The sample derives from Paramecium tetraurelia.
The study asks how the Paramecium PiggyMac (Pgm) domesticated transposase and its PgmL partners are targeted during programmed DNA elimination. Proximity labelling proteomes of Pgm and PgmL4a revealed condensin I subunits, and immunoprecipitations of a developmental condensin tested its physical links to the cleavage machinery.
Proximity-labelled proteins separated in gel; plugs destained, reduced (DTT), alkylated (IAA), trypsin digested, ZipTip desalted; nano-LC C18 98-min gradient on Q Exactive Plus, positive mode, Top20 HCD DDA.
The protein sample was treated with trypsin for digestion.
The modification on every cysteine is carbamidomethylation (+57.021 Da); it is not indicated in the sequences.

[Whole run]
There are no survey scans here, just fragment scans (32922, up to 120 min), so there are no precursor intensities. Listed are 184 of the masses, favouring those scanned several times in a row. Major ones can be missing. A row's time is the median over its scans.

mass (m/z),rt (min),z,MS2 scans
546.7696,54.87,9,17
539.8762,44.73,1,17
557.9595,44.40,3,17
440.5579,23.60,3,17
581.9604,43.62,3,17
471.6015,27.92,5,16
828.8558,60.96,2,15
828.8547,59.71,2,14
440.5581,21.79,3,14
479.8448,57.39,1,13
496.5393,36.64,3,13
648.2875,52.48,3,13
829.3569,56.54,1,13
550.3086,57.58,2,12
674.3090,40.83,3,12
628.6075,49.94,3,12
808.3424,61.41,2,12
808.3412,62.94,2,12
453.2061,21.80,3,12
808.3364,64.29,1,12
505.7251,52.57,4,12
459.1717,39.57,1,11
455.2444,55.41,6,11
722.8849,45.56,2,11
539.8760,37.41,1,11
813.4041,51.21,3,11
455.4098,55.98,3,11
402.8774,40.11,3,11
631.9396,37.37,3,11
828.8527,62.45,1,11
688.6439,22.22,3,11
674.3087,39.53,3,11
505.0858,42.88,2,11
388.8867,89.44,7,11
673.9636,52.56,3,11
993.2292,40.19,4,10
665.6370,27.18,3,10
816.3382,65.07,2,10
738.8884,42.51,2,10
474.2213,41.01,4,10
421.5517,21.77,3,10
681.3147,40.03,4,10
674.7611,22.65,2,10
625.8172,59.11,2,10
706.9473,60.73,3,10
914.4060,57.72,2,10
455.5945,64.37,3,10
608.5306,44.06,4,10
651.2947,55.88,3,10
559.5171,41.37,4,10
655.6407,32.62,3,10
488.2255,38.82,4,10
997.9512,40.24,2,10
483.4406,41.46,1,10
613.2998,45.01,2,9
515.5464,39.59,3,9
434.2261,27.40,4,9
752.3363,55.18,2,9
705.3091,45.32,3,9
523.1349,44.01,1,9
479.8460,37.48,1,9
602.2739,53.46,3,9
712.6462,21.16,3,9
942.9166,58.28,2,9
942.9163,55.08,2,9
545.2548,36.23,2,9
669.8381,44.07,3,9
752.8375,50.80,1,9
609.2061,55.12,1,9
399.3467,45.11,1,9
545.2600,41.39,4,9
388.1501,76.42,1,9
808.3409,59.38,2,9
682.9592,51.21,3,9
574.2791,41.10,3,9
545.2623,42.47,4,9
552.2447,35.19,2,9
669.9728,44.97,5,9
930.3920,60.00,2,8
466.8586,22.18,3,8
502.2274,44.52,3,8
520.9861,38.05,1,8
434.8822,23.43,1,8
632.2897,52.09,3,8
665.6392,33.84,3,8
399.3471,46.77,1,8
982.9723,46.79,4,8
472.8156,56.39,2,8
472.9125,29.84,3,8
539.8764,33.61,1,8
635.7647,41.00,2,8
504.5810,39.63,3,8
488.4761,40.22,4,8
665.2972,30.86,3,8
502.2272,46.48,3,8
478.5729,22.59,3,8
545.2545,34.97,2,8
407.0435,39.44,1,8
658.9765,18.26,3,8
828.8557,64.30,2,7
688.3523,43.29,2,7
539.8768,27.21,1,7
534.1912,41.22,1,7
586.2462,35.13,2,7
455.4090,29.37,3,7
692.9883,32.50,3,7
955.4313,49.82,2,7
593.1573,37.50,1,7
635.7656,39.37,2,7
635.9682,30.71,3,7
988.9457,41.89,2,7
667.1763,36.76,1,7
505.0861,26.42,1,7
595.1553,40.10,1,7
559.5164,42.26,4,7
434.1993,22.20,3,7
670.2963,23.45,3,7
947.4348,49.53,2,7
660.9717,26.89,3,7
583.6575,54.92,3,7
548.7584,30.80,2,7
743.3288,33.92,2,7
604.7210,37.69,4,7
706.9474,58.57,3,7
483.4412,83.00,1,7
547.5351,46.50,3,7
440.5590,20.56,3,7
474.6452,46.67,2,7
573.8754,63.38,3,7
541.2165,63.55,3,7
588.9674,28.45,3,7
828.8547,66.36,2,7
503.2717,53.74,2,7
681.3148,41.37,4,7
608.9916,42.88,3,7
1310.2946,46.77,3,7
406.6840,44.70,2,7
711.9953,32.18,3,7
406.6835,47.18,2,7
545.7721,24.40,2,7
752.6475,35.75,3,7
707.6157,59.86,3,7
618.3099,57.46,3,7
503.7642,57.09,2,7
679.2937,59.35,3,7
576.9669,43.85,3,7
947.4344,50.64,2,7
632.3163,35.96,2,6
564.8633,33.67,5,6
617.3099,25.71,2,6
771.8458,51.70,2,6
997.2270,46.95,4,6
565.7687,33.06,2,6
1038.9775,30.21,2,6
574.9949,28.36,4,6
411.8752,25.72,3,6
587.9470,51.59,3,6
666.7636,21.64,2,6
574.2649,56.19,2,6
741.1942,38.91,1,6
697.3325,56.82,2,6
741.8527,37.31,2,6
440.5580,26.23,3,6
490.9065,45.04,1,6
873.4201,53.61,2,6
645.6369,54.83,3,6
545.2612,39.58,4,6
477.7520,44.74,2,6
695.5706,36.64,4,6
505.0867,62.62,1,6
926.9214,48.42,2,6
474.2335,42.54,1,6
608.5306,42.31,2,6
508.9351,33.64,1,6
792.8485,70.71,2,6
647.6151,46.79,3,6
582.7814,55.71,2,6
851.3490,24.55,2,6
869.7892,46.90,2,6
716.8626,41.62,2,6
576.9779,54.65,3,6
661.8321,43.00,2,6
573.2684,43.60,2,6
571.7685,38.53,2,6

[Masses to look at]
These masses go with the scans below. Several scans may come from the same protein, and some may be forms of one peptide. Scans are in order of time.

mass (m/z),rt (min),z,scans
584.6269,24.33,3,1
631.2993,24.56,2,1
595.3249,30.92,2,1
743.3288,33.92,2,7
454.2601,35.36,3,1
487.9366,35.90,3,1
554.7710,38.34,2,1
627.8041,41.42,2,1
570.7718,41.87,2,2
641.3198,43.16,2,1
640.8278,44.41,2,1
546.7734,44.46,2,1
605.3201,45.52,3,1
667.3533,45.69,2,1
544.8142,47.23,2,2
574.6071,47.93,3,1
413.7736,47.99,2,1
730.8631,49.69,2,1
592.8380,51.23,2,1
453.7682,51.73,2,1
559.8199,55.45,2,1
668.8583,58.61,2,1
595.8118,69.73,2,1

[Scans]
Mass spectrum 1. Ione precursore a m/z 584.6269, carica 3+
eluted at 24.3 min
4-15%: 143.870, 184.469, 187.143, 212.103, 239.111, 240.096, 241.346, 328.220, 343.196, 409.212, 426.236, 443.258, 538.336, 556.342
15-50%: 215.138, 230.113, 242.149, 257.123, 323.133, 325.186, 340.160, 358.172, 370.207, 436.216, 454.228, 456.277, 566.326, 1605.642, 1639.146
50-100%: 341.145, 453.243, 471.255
Fragment assignments: none made
Suggested sequence: not identified

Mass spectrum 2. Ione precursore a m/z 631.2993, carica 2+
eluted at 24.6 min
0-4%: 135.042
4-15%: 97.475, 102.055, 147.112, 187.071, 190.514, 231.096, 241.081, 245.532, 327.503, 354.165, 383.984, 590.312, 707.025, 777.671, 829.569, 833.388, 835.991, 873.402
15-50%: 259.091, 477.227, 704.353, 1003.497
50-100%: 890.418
Fragment assignments:
  147.112 y1 +K
  477.227 y4 +SNE
  590.312 y5 +I
  704.353 y6 +N
  833.388 y7 +E
  890.418 y8 +G
  1003.497 y9 +L
  259.091 b2 +EE
  241.081 b2-H2O
  354.165 b3-H2O
  102.055 a1
  231.096 a2
  187.071 internal-GE
Suggested sequence: EELGENISNEK
How sure: 0.99
From: Citrate synthase (GSPATT00003286001, A0DZ50)

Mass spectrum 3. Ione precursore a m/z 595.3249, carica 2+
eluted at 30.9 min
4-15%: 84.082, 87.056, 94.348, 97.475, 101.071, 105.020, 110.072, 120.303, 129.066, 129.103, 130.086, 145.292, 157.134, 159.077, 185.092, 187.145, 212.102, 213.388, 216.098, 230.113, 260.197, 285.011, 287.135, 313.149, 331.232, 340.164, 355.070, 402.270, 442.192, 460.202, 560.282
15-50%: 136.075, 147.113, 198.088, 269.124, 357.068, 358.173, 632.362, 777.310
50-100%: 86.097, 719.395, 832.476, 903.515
Fragment assignments:
  147.113 y1 +K
  260.197 y2 +I
  331.232 y3 +A
  402.270 y4 +A
  632.362 y6 +TE
  719.395 y7 +S
  832.476 y8 +I
  903.515 y9 +A
  129.066 b2 +GA
  216.098 b3 +S
  287.135 b4 +A
  358.173 b5 +A
  129.103 y1-H2O
  130.086 y1-NH3
  198.088 b3-H2O
  269.124 b4-H2O
  340.164 b5-H2O
  101.071 a2
  159.077 internal-AS
  212.102 internal-ASA-H2O
  230.113 internal-ASA
  84.082 immonium K-NH3
  86.097 immonium L/I
Suggested sequence: GASAAISTEAAIK
How sure: 0.99
From: MmgE/PrpD N-terminal domain-containing protein (GSPATT00022808001, A0E2W9)

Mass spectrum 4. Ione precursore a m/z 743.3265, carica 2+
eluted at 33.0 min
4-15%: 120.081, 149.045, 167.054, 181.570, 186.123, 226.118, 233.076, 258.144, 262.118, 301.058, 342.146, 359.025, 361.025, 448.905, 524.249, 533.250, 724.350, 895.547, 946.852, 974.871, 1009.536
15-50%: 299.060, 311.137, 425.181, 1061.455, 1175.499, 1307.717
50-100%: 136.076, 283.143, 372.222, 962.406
Fragment assignments:
  533.250 y4
  962.406 y8
  1061.455 y9 +V
  1175.499 y10 +N
  311.137 b2 +YF
  425.181 b3 +N
  524.249 b4 +V
  258.144 y2-NH3
  283.143 a2
  262.118 internal-FN
  120.081 immonium F
  136.076 immonium Y
Suggested sequence: YFNVGQDEEEQK
How sure: 0.90
From: Large ribosomal subunit protein eL22 (GSPATT00021914001, A0E0C9)

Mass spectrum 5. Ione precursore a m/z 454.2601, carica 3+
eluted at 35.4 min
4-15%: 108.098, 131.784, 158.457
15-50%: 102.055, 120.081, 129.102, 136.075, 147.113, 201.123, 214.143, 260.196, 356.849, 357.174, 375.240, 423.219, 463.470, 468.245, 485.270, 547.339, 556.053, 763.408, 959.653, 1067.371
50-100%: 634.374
Fragment assignments:
  147.113 y1 +K
  260.196 y2 +I
  547.339 y5 +SSI
  634.374 y6 +S
  763.408 y7 +E
  485.270 b4
  129.102 y1-H2O
  468.245 b4-NH3
  201.123 internal-SI
  357.174 internal-IDQ
  102.055 immonium E
Suggested sequence: KIDQLESSSIIK
How sure: 0.99
From: GRIP domain-containing protein (GSPATT00007625001, A0CI73)

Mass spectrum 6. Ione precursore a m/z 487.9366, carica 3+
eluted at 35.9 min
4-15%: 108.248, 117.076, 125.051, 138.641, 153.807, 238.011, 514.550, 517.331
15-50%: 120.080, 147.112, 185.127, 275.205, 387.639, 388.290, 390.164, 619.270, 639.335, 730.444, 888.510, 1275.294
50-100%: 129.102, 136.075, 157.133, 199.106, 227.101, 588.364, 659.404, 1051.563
Fragment assignments:
  147.112 y1 +K
  275.205 y2 +K
  388.290 y3 +L
  517.331 y4 +E
  588.364 y5 +A
  659.404 y6 +A
  730.444 y7 +A
  888.510 y9 +SA
  1051.563 y10 +Y
  639.335 y12++ +PE
  185.127 b2 +LA
  129.102 y1-H2O
  157.133 a2
  199.106 internal-PE-CO
  227.101 internal-PE
  390.164 internal-PEY
  619.270 internal-PEYSAA
  136.075 immonium Y
Suggested sequence: LAPEYSAAAAELKK
How sure: 0.99
From: Protein disulfide-isomerase (GSPATT00038399001, A0CHN0)

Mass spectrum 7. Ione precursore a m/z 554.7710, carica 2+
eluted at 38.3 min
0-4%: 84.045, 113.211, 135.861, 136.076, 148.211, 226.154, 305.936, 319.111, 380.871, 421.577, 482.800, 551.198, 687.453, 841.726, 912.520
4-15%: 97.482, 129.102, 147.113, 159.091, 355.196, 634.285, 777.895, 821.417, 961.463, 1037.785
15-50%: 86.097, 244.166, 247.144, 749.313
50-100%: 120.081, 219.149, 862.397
Fragment assignments:
  147.113 y1 +K
  244.166 y2 +P
  634.285 y5 +CTE
  749.313 y6 +D
  862.397 y7 +I
  961.463 y8 +V
  247.144 b2 +FV
  129.102 y1-H2O
  226.154 y2-H2O
  355.196 y3-H2O
  219.149 a2
  84.045 immonium E-H2O
  86.097 immonium L/I
  120.081 immonium F
Suggested sequence: FVIDCTEPK
How sure: 0.99
From: a variant or close relative of Large ribosomal subunit protein eL22 (GSPATT00021914001, A0E0C9)

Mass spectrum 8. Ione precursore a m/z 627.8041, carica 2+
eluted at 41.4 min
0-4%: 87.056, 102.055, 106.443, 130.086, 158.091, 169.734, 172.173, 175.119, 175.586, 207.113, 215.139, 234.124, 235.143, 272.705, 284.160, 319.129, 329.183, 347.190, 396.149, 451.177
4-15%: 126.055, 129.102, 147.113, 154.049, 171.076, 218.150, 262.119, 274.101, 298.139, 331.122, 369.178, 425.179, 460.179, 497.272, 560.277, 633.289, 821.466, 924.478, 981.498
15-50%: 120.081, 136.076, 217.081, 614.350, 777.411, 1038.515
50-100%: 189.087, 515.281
Fragment assignments:
  147.113 y1 +K
  218.150 y2 +A
  347.190 y3 +E
  515.281 y5 +PA
  614.350 y6 +V
  777.411 y7 +Y
  924.478 y8 +F
  981.498 y9 +G
  1038.515 y10 +G
  217.081 b2 +SE
  274.101 b3 +G
  331.122 b4 +G
  129.102 y1-H2O
  130.086 y1-NH3
  329.183 y3-H2O
  497.272 y5-H2O
  460.179 b5-H2O
  189.087 a2
  262.119 internal-GGF
  298.139 internal-PAE
  369.178 internal-PAEA
  425.179 internal-GGFY
  102.055 immonium E
  120.081 immonium F
  136.076 immonium Y
Suggested sequence: SEGGFYVPAEAK
How sure: 0.99
From: 60S ribosomal protein L7 (GSPATT00024334001, A0E8I8)

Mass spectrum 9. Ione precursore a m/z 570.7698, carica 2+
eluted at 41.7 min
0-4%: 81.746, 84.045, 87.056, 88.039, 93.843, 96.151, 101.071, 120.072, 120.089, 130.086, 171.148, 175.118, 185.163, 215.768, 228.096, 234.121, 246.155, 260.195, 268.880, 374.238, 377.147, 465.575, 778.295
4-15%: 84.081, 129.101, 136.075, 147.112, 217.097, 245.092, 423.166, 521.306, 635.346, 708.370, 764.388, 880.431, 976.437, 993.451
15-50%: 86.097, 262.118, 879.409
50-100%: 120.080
Fragment assignments:
  147.112 y1 +K
  260.195 y2 +L
  374.238 y3 +N
  521.306 y4 +F
  635.346 y5 +N
  764.388 y6 +E
  879.409 y7 +D
  993.451 y8 +N
  262.118 b2 +FN
  377.147 b3 +D
  129.101 y1-H2O
  130.086 y1-NH3
  976.437 y8-NH3
  245.092 b2-NH3
  234.121 a2
  84.045 immonium E-H2O
  84.081 immonium K-NH3
  86.097 immonium L/I
  87.056 immonium N
  88.039 immonium D
  120.080 immonium F
Suggested sequence: FNDENFNLK
How sure: 0.99
From: Peptidyl-prolyl cis-trans isomerase (GSPATT00016578001, A0DFE8)

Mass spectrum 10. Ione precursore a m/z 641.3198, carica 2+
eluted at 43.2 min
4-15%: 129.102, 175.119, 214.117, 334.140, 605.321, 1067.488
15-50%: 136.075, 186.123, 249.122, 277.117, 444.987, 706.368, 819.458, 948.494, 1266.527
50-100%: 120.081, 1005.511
Fragment assignments:
  175.119 y1 +R
  605.321 y5
  706.368 y6 +T
  819.458 y7 +I
  948.494 y8 +E
  1005.511 y9 +G
  277.117 b2 +FE
  334.140 b3 +G
  249.122 a2
  120.081 immonium F
Suggested sequence: FEGEITTESLR
How sure: 0.99
From: Protein disulfide-isomerase (GSPATT00038399001, A0CHN0)

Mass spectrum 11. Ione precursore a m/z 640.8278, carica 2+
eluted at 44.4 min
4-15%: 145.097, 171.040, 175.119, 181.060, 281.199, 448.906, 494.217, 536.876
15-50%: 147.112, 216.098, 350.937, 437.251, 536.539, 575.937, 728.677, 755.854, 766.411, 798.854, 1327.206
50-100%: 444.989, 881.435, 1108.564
Fragment assignments:
  175.119 y1 +R
  437.251 y3 +YV
  766.411 y6 +SEI
  881.435 y7 +D
  1108.564 y10 +GGL
  145.097 a2
  216.098 internal-TGG
Suggested sequence: ATGGLDSEIYVR
How sure: 0.90
From: Uncharacterized protein (GSPATT00003475001, A0E5P6)

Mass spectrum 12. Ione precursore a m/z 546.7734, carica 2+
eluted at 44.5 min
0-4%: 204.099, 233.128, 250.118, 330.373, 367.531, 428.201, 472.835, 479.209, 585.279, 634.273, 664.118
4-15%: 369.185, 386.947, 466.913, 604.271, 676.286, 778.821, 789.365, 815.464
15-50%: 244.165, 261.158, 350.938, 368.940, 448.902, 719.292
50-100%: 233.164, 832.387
Fragment assignments:
  244.165 y2 +PK
  604.271 y5 +CAE
  719.292 y6 +D
  832.387 y7 +I
  261.158 b2 +FI
  233.164 a2
Suggested sequence: FIIDCAEPK
How sure: 0.98
From: Large ribosomal subunit protein eL22 (GSPATT00021914001, A0E0C9)

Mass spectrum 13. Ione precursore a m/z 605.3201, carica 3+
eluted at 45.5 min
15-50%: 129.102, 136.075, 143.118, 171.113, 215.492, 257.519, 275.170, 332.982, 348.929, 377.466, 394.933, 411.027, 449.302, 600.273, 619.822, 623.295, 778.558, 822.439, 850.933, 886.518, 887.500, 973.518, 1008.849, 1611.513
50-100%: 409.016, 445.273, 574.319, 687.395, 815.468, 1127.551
Fragment assignments:
  275.170 y2 +QK
  445.273 y4 +GL
  574.319 y5 +E
  687.395 y6 +L
  815.468 y8 +GA
  973.518 y10 +SA
  619.822 y12++ +HQ
  822.439 y15++ +LYE
  850.933 y16++ +G
  171.113 b2 +LG
  1127.551 b11
  129.102 y1-H2O
  143.118 a2
  136.075 immonium Y
Suggested sequence: LGLYEHQSAGALEGLQK
How sure: 0.99
From: MmgE/PrpD N-terminal domain-containing protein (GSPATT00022808001, A0E2W9)

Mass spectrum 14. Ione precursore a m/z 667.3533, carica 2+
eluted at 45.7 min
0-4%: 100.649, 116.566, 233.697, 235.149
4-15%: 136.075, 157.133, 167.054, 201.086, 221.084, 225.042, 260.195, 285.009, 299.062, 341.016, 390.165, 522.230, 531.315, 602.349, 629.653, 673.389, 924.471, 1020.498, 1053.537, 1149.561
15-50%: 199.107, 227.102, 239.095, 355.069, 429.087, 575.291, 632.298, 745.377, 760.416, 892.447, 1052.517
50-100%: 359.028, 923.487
Relative to scan 6, this peptide measures about 128.10 Da lighter. Shifted by that mass: scan 6's y3 to 260.195 (y2 here), y6 to 531.315 (y5 here), y7 to 602.349 (y6 here), y9 to 760.416 (y8 here), y10 to 923.487 (y9 here).
Fragment assignments:
  260.195 y2 +LK
  531.315 y5 +AAE
  602.349 y6 +A
  673.389 y7 +A
  760.416 y8 +S
  923.487 y9 +Y
  1052.517 y10 +E
  1149.561 y11 +P
  575.291 y11++
  157.133 a2
  390.165 internal-PEY
  136.075 immonium Y
Suggested sequence: LAPEYSAAAAELK
How sure: 0.99
From: Protein disulfide-isomerase (GSPATT00038399001, A0CHN0)

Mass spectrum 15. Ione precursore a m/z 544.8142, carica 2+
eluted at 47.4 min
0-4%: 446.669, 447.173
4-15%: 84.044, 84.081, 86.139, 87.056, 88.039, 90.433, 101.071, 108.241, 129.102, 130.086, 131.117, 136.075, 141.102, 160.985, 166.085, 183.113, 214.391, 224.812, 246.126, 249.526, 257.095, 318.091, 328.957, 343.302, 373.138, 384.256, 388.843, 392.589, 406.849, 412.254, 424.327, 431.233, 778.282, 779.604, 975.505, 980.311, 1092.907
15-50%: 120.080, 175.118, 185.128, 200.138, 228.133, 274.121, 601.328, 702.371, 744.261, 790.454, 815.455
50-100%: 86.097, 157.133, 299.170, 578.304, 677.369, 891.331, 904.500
Fragment assignments:
  175.118 y1 +R
  431.233 y3 +QQ
  578.304 y4 +F
  677.369 y5 +V
  790.454 y6 +I
  904.500 y7 +N
  185.128 b2 +AI
  299.170 b3 +N
  412.254 b4 +I
  157.133 a2
  384.256 a4
  200.138 internal-IN-CO
  228.133 internal-IN
  84.044 immonium Q-NH3
  86.097 immonium L/I
  87.056 immonium N
  101.071 immonium Q
  120.080 immonium F
Suggested sequence: AINIVFQQR
How sure: 0.99
From: Protein disulfide-isomerase (GSPATT00038399001, A0CHN0)

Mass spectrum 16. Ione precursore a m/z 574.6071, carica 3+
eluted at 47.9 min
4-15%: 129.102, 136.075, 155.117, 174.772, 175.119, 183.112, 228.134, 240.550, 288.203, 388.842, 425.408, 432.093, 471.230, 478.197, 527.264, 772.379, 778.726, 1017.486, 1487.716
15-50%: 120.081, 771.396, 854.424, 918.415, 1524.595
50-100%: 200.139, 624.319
Fragment assignments:
  175.119 y1 +R
  527.264 y5
  624.319 y6 +P
  771.396 y7 +F
  918.415 y8 +M[Oxidation]
  1017.486 y9 +V
  228.134 b2 +NL
  854.424 y8-CH4SO
  200.139 a2
  120.081 immonium F
Suggested sequence: NLDSQFVM[Oxidation]FPSGHAR
How sure: 0.99
From: MmgE/PrpD N-terminal domain-containing protein (GSPATT00022808001, A0E2W9)

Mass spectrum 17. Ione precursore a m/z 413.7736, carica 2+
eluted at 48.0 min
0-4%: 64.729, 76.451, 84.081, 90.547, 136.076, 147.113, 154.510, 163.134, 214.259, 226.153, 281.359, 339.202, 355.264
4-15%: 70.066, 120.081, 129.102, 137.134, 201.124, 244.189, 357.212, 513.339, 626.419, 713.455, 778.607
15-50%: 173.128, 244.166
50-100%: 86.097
Fragment assignments:
  147.113 y1 +K
  244.166 y2 +P
  513.339 y5 +VGI
  626.419 y6 +I
  713.455 y7 +S
  201.124 b2 +IS
  129.102 y1-H2O
  226.153 y2-H2O
  173.128 a2
  357.212 internal-SIVG
  70.066 immonium P
  84.081 immonium K-NH3
  86.097 immonium L/I
Suggested sequence: ISIVGIPK
How sure: 0.98
From: Phosphofructokinase domain-containing protein (GSPATT00038694001, A0CLV2)

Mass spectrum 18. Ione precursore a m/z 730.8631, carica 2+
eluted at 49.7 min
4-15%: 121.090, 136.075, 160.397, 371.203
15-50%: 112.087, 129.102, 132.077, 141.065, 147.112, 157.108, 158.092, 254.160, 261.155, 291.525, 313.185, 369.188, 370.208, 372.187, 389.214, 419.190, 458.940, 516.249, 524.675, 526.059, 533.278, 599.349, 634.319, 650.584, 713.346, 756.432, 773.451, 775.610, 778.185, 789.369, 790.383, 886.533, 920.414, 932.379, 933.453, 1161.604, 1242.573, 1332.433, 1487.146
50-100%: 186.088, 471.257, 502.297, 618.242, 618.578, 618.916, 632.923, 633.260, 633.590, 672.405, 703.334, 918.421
Fragment assignments:
  147.112 y1 +K
  261.155 y2 +N
  389.214 y3 +Q
  502.297 y4 +L
  672.405 y6 +GI
  773.451 y7 +T
  886.533 y8 +L
  1161.604 y10 +CD
  186.088 b2 +NA
  129.102 y1-H2O
  371.203 y3-H2O
  372.187 y3-NH3
  756.432 y7-NH3
  158.092 a2
Suggested sequence: NANCDLTGILQNK
How sure: 0.99
From: MmgE/PrpD N-terminal domain-containing protein (GSPATT00022808001, A0E2W9)

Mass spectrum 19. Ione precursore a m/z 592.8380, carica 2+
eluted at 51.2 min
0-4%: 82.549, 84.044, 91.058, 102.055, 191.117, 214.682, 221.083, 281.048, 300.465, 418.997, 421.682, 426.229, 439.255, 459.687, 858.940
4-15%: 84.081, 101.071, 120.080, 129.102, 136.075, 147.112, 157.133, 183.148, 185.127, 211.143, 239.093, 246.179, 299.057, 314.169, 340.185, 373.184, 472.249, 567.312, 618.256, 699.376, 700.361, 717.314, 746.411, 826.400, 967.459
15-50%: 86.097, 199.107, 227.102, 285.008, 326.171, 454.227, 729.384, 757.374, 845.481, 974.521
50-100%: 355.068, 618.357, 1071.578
Fragment assignments:
  147.112 y1 +K
  246.179 y2 +V
  618.357 y5 +PFQ
  746.411 y6 +Q
  845.481 y7 +V
  974.521 y8 +E
  1071.578 y9 +P
  211.143 b2 +IP
  340.185 b3 +E
  439.255 b4 +V
  567.312 b5 +Q
  129.102 y1-H2O
  729.384 y6-NH3
  183.148 a2
  199.107 internal-PE-CO
  227.102 internal-PE
  326.171 internal-PEV
  373.184 internal-QPF
  454.227 internal-PEVQ
  472.249 internal-VQPF
  84.044 immonium E-H2O
  84.081 immonium K-NH3
  86.097 immonium L/I
  101.071 immonium Q
  102.055 immonium E
  120.080 immonium F
Suggested sequence: IPEVQPFQVK
How sure: 0.99
From: E1 ubiquitin-activating enzyme (GSPATT00021971001, A0E0I6)

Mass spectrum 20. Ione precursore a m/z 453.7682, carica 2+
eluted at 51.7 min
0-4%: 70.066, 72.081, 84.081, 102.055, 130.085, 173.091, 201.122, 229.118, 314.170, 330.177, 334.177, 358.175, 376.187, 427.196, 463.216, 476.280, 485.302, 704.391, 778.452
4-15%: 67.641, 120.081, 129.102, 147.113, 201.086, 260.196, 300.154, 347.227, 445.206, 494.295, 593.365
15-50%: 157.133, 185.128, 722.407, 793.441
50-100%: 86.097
Fragment assignments:
  147.113 y1 +K
  260.196 y2 +L
  347.227 y3 +S
  494.295 y4 +F
  593.365 y5 +V
  722.407 y6 +E
  793.441 y7 +A
  185.128 b2 +LA
  314.170 b3 +E
  129.102 y1-H2O
  130.085 y1-NH3
  704.391 y6-H2O
  157.133 a2
  173.091 internal-AE-CO
  201.086 internal-AE
  201.122 internal-SL
  229.118 internal-EV
  300.154 internal-AEV
  334.177 internal-VFS
  358.175 internal-EVF-H2O
  376.187 internal-EVF
  463.216 internal-EVFS
  72.081 immonium V
  84.081 immonium K-NH3
  86.097 immonium L/I
  102.055 immonium E
  120.081 immonium F
Suggested sequence: LAEVFSLK
How sure: 0.99
From: MmgE/PrpD N-terminal domain-containing protein (GSPATT00022808001, A0E2W9)

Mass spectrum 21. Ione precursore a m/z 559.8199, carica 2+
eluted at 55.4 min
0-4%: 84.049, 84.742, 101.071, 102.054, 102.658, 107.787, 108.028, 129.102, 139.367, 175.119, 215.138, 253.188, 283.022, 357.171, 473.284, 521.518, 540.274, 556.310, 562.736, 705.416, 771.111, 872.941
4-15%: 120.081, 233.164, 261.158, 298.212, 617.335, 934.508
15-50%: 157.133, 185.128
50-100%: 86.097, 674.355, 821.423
Fragment assignments:
  175.119 y1 +R
  473.284 y5
  617.335 y7 +GS
  674.355 y8 +G
  821.423 y9 +F
  934.508 y10 +I
  185.128 b2 +AL
  298.212 b3 +I
  157.133 a2
  233.164 internal-IF-CO
  261.158 internal-IF
  86.097 immonium L/I
  120.081 immonium F
Suggested sequence: ALIFGGSGALGR
How sure: 0.99
From: Dihydropteridine reductase (GSPATT00017447001, A0DJ73)

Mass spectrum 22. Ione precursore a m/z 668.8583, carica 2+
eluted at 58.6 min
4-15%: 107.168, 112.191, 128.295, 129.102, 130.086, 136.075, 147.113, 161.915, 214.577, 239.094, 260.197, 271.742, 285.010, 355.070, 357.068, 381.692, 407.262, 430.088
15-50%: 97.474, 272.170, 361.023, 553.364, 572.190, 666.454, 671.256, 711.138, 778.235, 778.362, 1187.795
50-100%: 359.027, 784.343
Fragment assignments:
  147.113 y1 +K
  260.197 y2 +L
  553.364 y5 +PPV
  666.454 y6 +I
  572.190 b4
  671.256 b5 +V
  784.343 b6 +I
  129.102 y1-H2O
  130.086 y1-NH3
  407.262 internal-VIPP
  136.075 immonium Y
Suggested sequence: [Gln->pyro-Glu]-QCYHVIPPVLK
How sure: 0.99
From: Citrate synthase (GSPATT00003286001, A0DZ50)

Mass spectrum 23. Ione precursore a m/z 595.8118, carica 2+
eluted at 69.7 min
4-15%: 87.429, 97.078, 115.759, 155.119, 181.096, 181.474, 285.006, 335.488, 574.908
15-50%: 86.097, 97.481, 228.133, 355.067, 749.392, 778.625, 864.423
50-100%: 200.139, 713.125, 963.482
Fragment assignments: none made
Suggested sequence: unidentified

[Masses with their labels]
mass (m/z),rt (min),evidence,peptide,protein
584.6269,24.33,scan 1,unknown,-
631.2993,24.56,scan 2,EELGENISNEK,Citrate synthase (A0DZ50)
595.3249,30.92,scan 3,GASAAISTEAAIK,MmgE/PrpD N-terminal domain-containing protein (A0E2W9)
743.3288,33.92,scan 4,YFNVGQDEEEQK,Large ribosomal subunit protein eL22 (A0E0C9)
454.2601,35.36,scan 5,KIDQLESSSIIK,GRIP domain-containing protein (A0CI73)
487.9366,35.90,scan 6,LAPEYSAAAAELKK,Protein disulfide-isomerase (A0CHN0)
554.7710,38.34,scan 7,FVIDCTEPK,a variant or close relative of Large ribosomal subunit protein eL22 (A0E0C9)
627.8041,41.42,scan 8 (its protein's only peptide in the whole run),SEGGFYVPAEAK,60S ribosomal protein L7 (A0E8I8) (rests on one peptide)
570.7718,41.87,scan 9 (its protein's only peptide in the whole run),FNDENFNLK,Peptidyl-prolyl cis-trans isomerase (A0DFE8) (rests on one peptide)
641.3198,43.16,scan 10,FEGEITTESLR,Protein disulfide-isomerase (A0CHN0)
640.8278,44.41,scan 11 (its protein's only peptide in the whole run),ATGGLDSEIYVR,Uncharacterized protein (A0E5P6) (rests on one peptide)
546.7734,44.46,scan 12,FIIDCAEPK,Large ribosomal subunit protein eL22 (A0E0C9)
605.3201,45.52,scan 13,LGLYEHQSAGALEGLQK,MmgE/PrpD N-terminal domain-containing protein (A0E2W9)
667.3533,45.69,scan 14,LAPEYSAAAAELK,Protein disulfide-isomerase (A0CHN0)
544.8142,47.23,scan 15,AINIVFQQR,Protein disulfide-isomerase (A0CHN0)
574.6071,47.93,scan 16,NLDSQFVM[Oxidation]FPSGHAR,MmgE/PrpD N-terminal domain-containing protein (A0E2W9)
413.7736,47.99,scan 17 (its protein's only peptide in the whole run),ISIVGIPK,Phosphofructokinase domain-containing protein (A0CLV2) (rests on one peptide)
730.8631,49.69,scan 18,NANCDLTGILQNK,MmgE/PrpD N-terminal domain-containing protein (A0E2W9)
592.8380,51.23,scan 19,IPEVQPFQVK,E1 ubiquitin-activating enzyme (A0E0I6)
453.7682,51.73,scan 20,LAEVFSLK,MmgE/PrpD N-terminal domain-containing protein (A0E2W9)
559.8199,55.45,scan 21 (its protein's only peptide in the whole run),ALIFGGSGALGR,Dihydropteridine reductase (A0DJ73) (rests on one peptide)
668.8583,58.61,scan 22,[Gln->pyro-Glu]-QCYHVIPPVLK,Citrate synthase (A0DZ50)
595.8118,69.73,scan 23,unknown,-

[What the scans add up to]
- Scans 2 and 22: 2 peptides of Citrate synthase (GSPATT00003286001, A0DZ50). These scans cover residues 308-318 and 370-380 of its 459 residues.
- Scans 3, 13, 16, 18 and 20: 5 peptides of MmgE/PrpD N-terminal domain-containing protein (GSPATT00022808001, A0E2W9). These scans cover residues 246-253, 310-322, 377-393 and 530-557 of its 607 residues.
- Scans 4, 7 and 12: 3 peptides of Large ribosomal subunit protein eL22 (GSPATT00021914001, A0E0C9) or of its close relatives.
- Scans 6, 10, 14 and 15: 4 peptides of Protein disulfide-isomerase (GSPATT00038399001, A0CHN0). These scans cover residues 57-70, 242-250 and 327-337 of its 483 residues.